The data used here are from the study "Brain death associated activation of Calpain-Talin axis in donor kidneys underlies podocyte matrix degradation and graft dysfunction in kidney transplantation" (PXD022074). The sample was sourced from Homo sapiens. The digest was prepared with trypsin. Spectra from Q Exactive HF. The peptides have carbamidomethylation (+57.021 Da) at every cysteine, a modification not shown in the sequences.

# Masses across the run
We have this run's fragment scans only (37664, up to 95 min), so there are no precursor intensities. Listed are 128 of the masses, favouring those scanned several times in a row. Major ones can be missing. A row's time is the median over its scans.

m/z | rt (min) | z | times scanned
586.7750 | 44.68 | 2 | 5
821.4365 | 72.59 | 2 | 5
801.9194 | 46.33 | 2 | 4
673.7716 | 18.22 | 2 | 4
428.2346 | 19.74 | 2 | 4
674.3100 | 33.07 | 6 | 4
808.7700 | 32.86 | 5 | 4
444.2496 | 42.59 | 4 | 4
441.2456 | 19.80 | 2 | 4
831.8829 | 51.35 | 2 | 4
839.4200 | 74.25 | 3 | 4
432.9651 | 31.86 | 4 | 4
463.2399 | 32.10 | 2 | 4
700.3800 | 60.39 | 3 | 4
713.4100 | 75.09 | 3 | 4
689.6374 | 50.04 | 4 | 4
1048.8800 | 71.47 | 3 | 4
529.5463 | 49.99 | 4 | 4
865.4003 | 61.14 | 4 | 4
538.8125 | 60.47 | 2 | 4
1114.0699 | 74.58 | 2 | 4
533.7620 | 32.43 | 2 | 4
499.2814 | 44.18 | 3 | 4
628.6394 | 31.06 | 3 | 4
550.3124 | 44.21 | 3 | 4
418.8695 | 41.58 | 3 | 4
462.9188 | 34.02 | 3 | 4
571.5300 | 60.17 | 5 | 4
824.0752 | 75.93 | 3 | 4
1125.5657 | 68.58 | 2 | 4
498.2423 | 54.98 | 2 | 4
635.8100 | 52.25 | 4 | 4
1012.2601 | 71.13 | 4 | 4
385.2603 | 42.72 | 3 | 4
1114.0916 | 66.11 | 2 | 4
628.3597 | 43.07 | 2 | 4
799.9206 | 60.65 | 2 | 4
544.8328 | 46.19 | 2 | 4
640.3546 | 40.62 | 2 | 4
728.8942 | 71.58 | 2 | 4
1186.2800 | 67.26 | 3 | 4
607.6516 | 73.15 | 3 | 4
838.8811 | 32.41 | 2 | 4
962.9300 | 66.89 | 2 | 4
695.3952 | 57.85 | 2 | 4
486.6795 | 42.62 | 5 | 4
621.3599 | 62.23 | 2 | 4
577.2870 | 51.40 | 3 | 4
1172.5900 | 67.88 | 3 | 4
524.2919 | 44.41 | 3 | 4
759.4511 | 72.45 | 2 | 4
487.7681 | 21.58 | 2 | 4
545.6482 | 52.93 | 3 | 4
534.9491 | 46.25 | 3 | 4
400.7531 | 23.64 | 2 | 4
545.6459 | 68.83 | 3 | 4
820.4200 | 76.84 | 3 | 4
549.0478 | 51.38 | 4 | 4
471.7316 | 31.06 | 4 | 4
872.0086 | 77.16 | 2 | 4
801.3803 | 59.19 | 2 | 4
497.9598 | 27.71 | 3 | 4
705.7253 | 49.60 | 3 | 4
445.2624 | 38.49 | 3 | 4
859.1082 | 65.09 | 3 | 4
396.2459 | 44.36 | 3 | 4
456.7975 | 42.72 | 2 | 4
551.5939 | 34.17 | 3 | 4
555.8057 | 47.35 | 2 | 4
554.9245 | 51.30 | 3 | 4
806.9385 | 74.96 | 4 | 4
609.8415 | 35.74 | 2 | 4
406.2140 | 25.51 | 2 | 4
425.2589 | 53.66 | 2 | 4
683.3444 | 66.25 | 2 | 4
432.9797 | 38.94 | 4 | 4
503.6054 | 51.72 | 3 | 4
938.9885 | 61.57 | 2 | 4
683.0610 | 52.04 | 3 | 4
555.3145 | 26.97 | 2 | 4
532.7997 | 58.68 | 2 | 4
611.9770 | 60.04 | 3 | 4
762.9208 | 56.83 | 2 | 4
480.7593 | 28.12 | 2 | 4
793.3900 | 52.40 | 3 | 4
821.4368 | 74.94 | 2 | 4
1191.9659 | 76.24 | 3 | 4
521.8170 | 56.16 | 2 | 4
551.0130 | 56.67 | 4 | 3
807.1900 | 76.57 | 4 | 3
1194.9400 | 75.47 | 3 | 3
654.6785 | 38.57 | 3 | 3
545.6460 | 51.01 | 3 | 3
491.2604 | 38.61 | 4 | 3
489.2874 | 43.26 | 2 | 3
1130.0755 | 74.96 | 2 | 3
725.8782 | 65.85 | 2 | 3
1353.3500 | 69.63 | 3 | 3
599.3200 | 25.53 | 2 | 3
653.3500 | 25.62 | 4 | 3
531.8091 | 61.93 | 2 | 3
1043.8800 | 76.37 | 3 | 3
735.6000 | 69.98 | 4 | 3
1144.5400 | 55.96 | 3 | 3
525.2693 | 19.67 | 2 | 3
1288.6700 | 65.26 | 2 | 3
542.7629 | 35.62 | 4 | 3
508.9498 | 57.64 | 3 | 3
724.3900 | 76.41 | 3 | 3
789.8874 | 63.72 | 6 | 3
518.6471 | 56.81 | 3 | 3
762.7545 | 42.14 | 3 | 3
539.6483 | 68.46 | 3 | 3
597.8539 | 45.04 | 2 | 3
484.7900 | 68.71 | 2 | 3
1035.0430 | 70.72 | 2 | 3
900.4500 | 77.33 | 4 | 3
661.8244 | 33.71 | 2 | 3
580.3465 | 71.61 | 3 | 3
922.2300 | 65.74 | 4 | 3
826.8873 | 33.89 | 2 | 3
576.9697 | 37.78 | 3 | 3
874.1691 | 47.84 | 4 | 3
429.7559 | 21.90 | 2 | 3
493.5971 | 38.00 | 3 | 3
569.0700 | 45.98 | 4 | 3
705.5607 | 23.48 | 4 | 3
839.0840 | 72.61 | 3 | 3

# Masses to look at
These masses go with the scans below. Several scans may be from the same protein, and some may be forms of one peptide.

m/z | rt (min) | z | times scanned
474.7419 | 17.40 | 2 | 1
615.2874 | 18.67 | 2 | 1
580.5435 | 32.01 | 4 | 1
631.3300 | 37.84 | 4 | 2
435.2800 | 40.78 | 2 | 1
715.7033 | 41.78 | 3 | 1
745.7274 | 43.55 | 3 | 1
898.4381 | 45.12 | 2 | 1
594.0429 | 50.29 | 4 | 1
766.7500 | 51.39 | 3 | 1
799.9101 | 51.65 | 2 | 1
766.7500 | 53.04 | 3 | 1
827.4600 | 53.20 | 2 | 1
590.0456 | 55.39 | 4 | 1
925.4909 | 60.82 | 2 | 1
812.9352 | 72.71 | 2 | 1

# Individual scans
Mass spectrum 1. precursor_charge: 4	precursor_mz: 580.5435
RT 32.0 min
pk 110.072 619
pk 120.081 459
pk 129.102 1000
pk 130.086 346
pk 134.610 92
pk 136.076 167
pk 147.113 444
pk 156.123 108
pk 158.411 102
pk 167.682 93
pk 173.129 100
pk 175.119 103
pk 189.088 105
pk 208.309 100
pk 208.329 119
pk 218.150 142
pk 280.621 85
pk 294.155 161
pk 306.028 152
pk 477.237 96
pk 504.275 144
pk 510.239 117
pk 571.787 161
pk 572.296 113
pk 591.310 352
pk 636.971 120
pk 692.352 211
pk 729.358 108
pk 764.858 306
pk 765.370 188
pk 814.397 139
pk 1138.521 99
Shortlist:
- GVHSGKMDENRFVAVTSTNAAK [90%]
Peak identities:
ion	m/z
y1 +K	147.11
y2 +A	218.15
y5 +TNA	504.28
y6 +S	591.31
y7 +T	692.35
b3 +GVH	294.16
b13^2+	729.36
b14^2+ +A	764.86
b15^2+ +V	814.40
y1-17	130.09
a2	129.10
internal TS	189.09
H immonium	110.07
F immonium	120.08

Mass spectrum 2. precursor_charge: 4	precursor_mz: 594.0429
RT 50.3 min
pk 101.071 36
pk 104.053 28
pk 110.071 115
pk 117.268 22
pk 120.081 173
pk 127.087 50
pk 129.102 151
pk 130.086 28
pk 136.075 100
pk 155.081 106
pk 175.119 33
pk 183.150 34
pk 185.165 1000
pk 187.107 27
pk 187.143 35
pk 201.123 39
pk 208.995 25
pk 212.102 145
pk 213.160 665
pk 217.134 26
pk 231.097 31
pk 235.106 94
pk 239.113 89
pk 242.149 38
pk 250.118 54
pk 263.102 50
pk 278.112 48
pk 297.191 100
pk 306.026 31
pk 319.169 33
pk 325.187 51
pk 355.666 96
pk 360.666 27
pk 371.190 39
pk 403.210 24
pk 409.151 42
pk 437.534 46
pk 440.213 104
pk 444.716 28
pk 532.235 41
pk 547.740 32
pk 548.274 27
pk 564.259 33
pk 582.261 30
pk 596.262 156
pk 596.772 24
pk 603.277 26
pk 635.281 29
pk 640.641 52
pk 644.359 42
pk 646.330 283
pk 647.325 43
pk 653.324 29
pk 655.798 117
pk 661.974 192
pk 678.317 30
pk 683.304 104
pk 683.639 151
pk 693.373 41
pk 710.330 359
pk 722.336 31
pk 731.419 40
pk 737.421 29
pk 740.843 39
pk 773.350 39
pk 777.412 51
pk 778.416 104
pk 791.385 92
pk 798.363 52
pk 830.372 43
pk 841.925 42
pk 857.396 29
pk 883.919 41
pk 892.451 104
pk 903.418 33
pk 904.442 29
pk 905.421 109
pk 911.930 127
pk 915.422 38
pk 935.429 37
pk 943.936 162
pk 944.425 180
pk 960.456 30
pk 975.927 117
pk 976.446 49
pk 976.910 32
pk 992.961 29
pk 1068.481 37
Shortlist:
- LVLPGGIDTHTHM[Oxidation]QFPFM[Oxidation]GSR [90%]
Peak identities:
ion	m/z
y1 +R	175.12
y3 +GS	319.17
y6 +PFM[Oxidation]	710.33
y6^2+	355.67
y7 +F	857.40
y10^2+ +HM[Oxidation]Q	635.28
y17^2+	975.93
y18^3+ +P	683.30
b2 +LV	213.16
y6-64	646.33
y10-64^2+	603.28
y17-64^2+	943.94
a2	185.17
internal PGG	212.10
internal LPGG	325.19
internal PGGID	440.21
Q immonium	101.07
M immonium	104.05
H immonium	110.07
F immonium	120.08
y18^3+ M+1	683.64

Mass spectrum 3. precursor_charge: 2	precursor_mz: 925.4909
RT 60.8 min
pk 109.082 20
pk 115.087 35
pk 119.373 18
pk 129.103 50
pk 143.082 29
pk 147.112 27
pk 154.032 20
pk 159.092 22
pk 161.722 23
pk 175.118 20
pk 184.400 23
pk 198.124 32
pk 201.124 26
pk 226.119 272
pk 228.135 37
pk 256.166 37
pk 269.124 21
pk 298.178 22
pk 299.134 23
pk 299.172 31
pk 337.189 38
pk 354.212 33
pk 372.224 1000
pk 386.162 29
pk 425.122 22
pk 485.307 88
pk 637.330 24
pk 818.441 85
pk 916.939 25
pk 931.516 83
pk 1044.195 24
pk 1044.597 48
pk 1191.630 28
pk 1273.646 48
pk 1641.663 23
Shortlist:
- AALSGGTTM[Oxidation]IIDFAIPQK [99%]
Peak identities:
ion	m/z
y1 +K	147.11
y3 +PQ	372.22
y4 +I	485.31
y7 +DFA	818.44
y8 +I	931.52
y9 +I	1044.60
y10 +M[Oxidation]	1191.63
b2 +AA	143.08
b3 +L	256.17
y1-18	129.10
y3-18	354.21
a2	115.09
internal PQ-28	198.12
internal LS	201.12
internal PQ	226.12

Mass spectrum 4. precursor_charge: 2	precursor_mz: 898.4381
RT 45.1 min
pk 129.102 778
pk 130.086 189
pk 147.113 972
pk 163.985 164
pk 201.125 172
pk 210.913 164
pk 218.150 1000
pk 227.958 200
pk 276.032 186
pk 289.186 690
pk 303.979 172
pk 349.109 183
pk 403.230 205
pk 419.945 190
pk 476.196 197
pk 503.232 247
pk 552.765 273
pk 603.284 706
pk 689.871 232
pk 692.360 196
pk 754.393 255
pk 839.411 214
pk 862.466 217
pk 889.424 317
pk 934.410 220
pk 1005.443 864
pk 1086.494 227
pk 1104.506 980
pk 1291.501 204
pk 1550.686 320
Relative to scan 1, the neutral mass is about 523.28 Da lighter. The peaks in common include that scan's y1, y2 and y7. Moved by the same mass, divided by the ion's charge: that scan's b15^2+ to 552.77 (b9^2+ here).
Shortlist:
- [Delta:H(2)C(2)]-M[Oxidation]DENRFVAVTSTNAAK [90%]
Peak identities:
ion	m/z
y1 +K	147.11
y2 +A	218.15
y3 +A	289.19
y4 +N	403.23
y7 +TST	692.36
y9 +AV	862.47
y13^2+	689.87
y14^2+ +E	754.39
b7	934.41
b8 +A	1005.44
b8^2+	503.23
b9 +V	1104.51
b9^2+	552.77
b10^2+ +T	603.28
y1-18	129.10
y1-17	130.09
y2-17	201.13
b9-18	1086.49
prec-18^2+	889.42

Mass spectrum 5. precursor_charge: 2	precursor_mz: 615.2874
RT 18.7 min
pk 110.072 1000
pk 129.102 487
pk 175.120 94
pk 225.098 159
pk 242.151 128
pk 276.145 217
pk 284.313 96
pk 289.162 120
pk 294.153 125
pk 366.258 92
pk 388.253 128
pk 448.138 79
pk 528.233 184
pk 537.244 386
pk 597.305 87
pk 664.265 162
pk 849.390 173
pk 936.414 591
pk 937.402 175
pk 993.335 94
Shortlist:
- GVHSGKMDENR [99%]
Peak identities:
ion	m/z
y1 +R	175.12
y2 +N	289.16
y5 +MDE	664.27
y7 +GK	849.39
y8 +S	936.41
y9^2+ +H	537.24
b3 +GVH	294.15
b10^2+	528.23
b3-18	276.15
a2	129.10
internal HS	225.10
H immonium	110.07

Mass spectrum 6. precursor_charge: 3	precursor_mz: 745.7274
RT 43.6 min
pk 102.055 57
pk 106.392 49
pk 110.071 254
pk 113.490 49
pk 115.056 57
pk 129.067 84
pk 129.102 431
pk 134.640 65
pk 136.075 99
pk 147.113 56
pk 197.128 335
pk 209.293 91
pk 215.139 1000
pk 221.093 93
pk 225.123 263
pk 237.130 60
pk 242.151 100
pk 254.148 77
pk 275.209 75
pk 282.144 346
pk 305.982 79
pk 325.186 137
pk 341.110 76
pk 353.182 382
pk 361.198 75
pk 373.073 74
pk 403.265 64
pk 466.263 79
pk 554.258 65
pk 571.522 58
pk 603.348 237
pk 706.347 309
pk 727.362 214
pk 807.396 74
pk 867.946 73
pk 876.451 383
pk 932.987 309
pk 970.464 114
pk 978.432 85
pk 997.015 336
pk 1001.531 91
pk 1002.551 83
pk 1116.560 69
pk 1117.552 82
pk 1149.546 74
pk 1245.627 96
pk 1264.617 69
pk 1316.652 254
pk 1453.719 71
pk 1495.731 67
Shortlist:
- EIGAIAQVHAEN[Deamidated]GDLIAEGAKK [50%]
Peak identities:
ion	m/z
y1 +K	147.11
y2 +K	275.21
y4 +GA	403.27
y6 +AE	603.35
y12	1245.63
y13 +A	1316.65
y14 +H	1453.72
y14^2+	727.36
y17^2+ +AQV	876.45
y18^2+ +I	932.99
y20^2+ +GA	997.02
y1-18	129.10
y17-17^2+	867.95
b2-18	225.12
b3-18	282.14
b4-18	353.18
b5-18	466.26
a1	102.06
a2	215.14
internal GA	129.07
internal IGA	242.15
H immonium	110.07

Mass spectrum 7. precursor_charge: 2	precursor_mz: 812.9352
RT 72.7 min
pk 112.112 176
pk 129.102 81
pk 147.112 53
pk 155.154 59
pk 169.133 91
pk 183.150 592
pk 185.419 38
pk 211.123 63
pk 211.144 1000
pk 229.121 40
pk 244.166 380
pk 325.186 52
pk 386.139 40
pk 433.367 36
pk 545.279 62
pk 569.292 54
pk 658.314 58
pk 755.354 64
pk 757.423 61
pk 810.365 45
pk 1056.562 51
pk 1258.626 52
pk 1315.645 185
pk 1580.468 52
Shortlist:
- [Delta:H(2)C(2)]-IAVGSDADIVIWDPK [85%]
Peak identities:
ion	m/z
y1 +K	147.11
y2 +P	244.17
y6	757.42
y9 +ADI	1056.56
y11 +SD	1258.63
y12 +G	1315.65
b2 +[Delta:H(2)C(2)]-IA	211.14
b6	569.29
b8 +AD	755.35
y1-18	129.10
a1	112.11
a2	183.15

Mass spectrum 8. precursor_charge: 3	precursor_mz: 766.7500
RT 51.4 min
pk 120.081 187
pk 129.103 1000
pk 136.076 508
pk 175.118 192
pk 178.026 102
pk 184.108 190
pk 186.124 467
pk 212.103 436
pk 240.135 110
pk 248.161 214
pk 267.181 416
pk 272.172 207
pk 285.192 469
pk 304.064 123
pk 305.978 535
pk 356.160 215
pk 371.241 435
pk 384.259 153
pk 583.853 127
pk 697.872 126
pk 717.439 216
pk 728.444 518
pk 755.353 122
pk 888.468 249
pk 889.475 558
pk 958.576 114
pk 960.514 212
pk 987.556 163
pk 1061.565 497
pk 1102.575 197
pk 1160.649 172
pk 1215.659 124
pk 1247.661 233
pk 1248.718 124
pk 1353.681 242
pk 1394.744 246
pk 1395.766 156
Shortlist:
- GKVVYEAGVFSVTAGDGKFIPR isolated at M+1 [99%]
Peak identities:
ion	m/z
y1 +R	175.12
y2 +P	272.17
y6	717.44
y8 +GD	889.48
y9 +A	960.51
y10 +T	1061.57
y11 +V	1160.65
y12 +S	1247.66
y13 +F	1394.74
y13^2+	697.87
b2 +GK	186.12
b3 +V	285.19
b4 +V	384.26
b3-18	267.18
F immonium	120.08
Y immonium	136.08

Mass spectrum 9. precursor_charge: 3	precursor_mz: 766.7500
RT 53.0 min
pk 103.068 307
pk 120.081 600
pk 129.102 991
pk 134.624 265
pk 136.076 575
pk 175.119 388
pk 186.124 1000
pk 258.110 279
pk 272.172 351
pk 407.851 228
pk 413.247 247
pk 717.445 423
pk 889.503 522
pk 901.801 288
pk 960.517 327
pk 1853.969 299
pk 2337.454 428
Shortlist:
- GKVVYEAGVFSVTAGDGKFIPR isolated at M+1 [90%]
Peak identities:
ion	m/z
y1 +R	175.12
y2 +P	272.17
y6	717.45
y8 +GD	889.50
y9 +A	960.52
b2 +GK	186.12
internal EAG	258.11
F immonium	120.08
Y immonium	136.08

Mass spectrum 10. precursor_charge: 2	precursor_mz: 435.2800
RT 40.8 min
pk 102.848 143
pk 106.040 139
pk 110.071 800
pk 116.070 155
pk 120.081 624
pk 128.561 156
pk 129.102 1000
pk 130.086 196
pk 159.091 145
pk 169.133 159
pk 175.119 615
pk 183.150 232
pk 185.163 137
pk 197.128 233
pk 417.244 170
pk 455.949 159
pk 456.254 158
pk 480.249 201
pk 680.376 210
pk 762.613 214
Shortlist:
- KPKVEIR [30%]
Peak identities:
ion	m/z
y1 +R	175.12
y3 +EI	417.24

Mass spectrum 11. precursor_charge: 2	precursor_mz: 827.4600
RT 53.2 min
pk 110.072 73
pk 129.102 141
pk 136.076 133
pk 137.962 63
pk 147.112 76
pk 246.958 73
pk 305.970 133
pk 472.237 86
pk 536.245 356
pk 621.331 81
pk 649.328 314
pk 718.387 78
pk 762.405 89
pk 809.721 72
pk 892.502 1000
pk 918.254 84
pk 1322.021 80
Shortlist: no confident match

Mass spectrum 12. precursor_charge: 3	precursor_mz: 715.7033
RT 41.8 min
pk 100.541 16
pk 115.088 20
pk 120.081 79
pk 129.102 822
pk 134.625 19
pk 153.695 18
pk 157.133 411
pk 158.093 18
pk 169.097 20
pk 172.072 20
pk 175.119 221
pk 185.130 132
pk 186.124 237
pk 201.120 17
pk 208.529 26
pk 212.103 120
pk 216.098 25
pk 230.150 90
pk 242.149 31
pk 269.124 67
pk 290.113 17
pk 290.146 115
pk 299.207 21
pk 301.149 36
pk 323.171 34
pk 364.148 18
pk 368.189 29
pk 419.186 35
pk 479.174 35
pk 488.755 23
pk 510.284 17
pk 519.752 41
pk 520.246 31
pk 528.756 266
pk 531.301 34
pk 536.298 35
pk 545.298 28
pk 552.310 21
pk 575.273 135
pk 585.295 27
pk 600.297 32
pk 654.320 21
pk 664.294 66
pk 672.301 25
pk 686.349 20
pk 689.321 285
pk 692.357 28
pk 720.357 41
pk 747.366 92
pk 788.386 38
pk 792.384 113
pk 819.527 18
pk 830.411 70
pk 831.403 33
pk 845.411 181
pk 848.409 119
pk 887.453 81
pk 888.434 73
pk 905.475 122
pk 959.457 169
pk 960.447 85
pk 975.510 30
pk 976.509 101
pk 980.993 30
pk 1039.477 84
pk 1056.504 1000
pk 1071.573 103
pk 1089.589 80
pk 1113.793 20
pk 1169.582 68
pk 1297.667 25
Shortlist:
- ALGKDDFTKIPNGVNGVEDR [99%]
Peak identities:
ion	m/z
y1 +R	175.12
y2 +D	290.15
y3 +E	419.19
y5 +GV	575.27
y6 +N	689.32
y7 +V	788.39
y8 +G	845.41
y9 +N	959.46
y10 +P	1056.50
y10^2+	528.76
y11 +I	1169.58
y11^2+	585.30
y12 +K	1297.67
y16^2+	888.43
y18^2+ +GK	980.99
b2 +AL	185.13
b3 +G	242.15
b6 +KDD	600.30
b7 +F	747.37
b8 +T	848.41
b9 +K	976.51
b9^2+	488.76
b10 +I	1089.59
b10^2+	545.30
y1-17	158.09
y6-17	672.30
y10-17	1039.48
y10-18^2+	519.75
y10-17^2+	520.25
b8-18	830.41
b10-18	1071.57
b10-18^2+	536.30
a2	157.13
internal NG	172.07
internal GK	186.12
internal PN	212.10
internal TK	230.15
internal PNG	269.12
internal LGK	299.21
internal GKD	301.15
internal DFT	364.15
internal DDFT	479.17
F immonium	120.08

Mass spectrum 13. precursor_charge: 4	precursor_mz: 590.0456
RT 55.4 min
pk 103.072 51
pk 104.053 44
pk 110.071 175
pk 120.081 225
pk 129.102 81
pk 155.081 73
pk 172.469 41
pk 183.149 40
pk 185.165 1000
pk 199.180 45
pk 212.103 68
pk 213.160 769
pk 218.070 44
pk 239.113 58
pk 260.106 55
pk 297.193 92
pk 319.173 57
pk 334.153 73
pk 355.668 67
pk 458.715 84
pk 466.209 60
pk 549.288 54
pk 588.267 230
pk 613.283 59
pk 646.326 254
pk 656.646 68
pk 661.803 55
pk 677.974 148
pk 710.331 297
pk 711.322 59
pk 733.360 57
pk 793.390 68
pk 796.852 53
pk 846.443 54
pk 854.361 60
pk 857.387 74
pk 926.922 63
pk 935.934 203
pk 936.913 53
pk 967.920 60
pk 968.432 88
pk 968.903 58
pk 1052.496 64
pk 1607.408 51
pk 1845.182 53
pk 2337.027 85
Against scan 2, the neutral mass is about 15.99 Da lighter. Shared peaks include that scan's b2, y3, y6, y6^2+ and y7. Moved by the same mass, divided by the ion's charge: that scan's y17^2+ to 967.92, y18^3+ to 677.97.
Shortlist:
- LVLPGGIDTHTHMQFPFM[Oxidation]GSR [99%]
Peak identities:
ion	m/z
y3 +GSR	319.17
y4 +M[Oxidation]	466.21
y5 +F	613.28
y6 +P	710.33
y6^2+	355.67
y7 +F	857.39
y13^2+	796.85
y14^2+ +D	854.36
y17^2+ +GGI	967.92
y18^3+ +P	677.97
b2 +LV	213.16
y6-64	646.33
y8-17	968.43
y9-64	1052.50
y17-64^2+	935.93
a2	185.17
internal PG	155.08
internal PGG	212.10
internal TH	239.11
internal MQ	260.11
M immonium	104.05
H immonium	110.07
F immonium	120.08

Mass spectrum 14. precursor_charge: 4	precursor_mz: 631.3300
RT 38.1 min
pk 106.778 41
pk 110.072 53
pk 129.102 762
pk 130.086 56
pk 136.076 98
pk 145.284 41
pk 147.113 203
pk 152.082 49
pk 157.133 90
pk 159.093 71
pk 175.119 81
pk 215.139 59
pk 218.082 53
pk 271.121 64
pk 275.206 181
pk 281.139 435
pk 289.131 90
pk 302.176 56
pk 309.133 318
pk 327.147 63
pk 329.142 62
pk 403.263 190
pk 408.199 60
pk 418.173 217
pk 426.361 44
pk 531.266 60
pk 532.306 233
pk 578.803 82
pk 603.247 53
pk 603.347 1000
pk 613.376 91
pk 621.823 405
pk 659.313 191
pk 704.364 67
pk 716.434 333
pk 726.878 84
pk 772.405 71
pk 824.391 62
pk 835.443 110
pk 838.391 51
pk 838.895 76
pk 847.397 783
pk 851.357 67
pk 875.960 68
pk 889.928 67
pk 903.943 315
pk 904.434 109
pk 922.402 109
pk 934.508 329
Shortlist:
- CKEIGAIAQVHAENGDLIAEGAKK [99%]
Peak identities:
ion	m/z
y1 +K	147.11
y2 +K	275.21
y4 +GA	403.26
y5 +E	532.31
y6 +A	603.35
y6^2+	302.18
y7 +I	716.43
y14^2+	726.88
y17^2+ +AQV	875.96
b2 +CK	289.13
b3 +E	418.17
b4 +I	531.27
b6 +GA	659.31
b7 +I	772.41
b13^2+	704.36
b16^2+ +NGD	847.40
b17^2+ +L	903.94
y1-18	129.10
y1-17	130.09
b2-18	271.12
b16-18^2+	838.39
b16-17^2+	838.90
internal AEGA	329.14
H immonium	110.07

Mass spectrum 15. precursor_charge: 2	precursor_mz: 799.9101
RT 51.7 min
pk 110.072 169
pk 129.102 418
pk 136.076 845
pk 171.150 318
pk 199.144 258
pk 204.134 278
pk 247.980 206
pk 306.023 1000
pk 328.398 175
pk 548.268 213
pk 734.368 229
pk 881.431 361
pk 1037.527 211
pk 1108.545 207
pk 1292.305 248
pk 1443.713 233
Shortlist:
- VVYEAGVFSVTAGDGK [90%]
Peak identities:
ion	m/z
y2 +GK	204.13
y6	548.27
y8 +SV	734.37
y9 +F	881.43
y11 +GV	1037.53
b2 +VV	199.14
y1-18	129.10
a2	171.15
Y immonium	136.08

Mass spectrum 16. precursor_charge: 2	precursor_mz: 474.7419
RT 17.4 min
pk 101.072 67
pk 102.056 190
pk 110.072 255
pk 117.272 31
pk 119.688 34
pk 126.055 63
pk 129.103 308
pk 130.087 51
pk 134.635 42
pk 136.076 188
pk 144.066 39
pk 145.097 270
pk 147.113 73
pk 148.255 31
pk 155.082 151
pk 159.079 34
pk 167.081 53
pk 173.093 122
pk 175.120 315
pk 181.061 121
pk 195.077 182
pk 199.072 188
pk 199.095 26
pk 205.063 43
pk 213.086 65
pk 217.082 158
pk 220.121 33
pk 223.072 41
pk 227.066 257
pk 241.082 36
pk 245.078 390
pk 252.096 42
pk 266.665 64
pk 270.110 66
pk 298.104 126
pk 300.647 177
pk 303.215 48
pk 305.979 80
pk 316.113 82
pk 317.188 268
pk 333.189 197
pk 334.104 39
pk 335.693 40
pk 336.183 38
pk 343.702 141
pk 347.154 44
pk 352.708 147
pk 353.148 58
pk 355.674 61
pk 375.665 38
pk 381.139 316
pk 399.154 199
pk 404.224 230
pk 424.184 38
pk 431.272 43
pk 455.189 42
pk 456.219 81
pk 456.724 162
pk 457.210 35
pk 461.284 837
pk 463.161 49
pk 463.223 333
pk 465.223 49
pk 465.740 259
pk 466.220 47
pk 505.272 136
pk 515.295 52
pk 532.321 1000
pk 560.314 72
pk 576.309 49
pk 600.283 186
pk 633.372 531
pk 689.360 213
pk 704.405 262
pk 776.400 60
Shortlist:
- EDATAGTRK [99%]
Peak identities:
ion	m/z
y1 +K	147.11
y2 +R	303.22
y4 +GT	461.28
y5 +A	532.32
y5^2+	266.67
y6 +T	633.37
y6^2+	317.19
y7 +A	704.41
y7^2+	352.71
b2 +ED	245.08
b3 +A	316.11
y1-18	129.10
y1-17	130.09
y5-17	515.30
y7-18^2+	343.70
b2-18	227.07
b3-18	298.10
b4-18	399.15
a1	102.06
a2	217.08
prec-18^2+	465.74
internal AT-28	145.10
internal AT-18	155.08
internal GT	159.08
internal AT	173.09

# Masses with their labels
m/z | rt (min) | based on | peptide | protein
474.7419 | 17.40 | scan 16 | EDATAGTRK | DPYS
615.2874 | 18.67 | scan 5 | GVHSGKMDENR | DPYS
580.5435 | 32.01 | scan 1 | GVHSGKMDENRFVAVTSTNAAK | DPYS
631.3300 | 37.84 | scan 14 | CKEIGAIAQVHAENGDLIAEGAKK | DPYS
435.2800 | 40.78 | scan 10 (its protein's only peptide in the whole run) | KPKVEIR (only a guess) | PCDH15, if the peptide is right (rests on one peptide)
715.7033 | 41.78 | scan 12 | ALGKDDFTKIPNGVNGVEDR | DPYS
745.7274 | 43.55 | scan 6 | EIGAIAQVHAEN[Deamidated]GDLIAEGAKK (only a guess) | DPYS, if the peptide is right
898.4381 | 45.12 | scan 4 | [Delta:H(2)C(2)]-M[Oxidation]DENRFVAVTSTNAAK | DPYS
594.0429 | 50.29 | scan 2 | LVLPGGIDTHTHM[Oxidation]QFPFM[Oxidation]GSR | DPYS
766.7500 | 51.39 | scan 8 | GKVVYEAGVFSVTAGDGKFIPR isolated at M+1 | DPYS
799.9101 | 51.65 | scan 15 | VVYEAGVFSVTAGDGK | DPYS
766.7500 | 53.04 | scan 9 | GKVVYEAGVFSVTAGDGKFIPR isolated at M+1 | DPYS
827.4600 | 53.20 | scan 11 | unassigned | -
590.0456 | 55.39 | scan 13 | LVLPGGIDTHTHMQFPFM[Oxidation]GSR | DPYS
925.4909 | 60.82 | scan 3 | AALSGGTTM[Oxidation]IIDFAIPQK | DPYS
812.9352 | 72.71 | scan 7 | [Delta:H(2)C(2)]-IAVGSDADIVIWDPK | DPYS

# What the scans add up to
- Scans 1, 2, 3, 4, 5, 7, 8, 9, 12, 13, 14, 15 and 16: 11 peptides of Dihydropyrimidinase (DPYS, Q14117). These scans cover residues 58-78, 89-106, 182-205, 336-355, 363-384, 395-409, 444-465 and 507-515 of its 519 residues. Scan 6 may belong here too.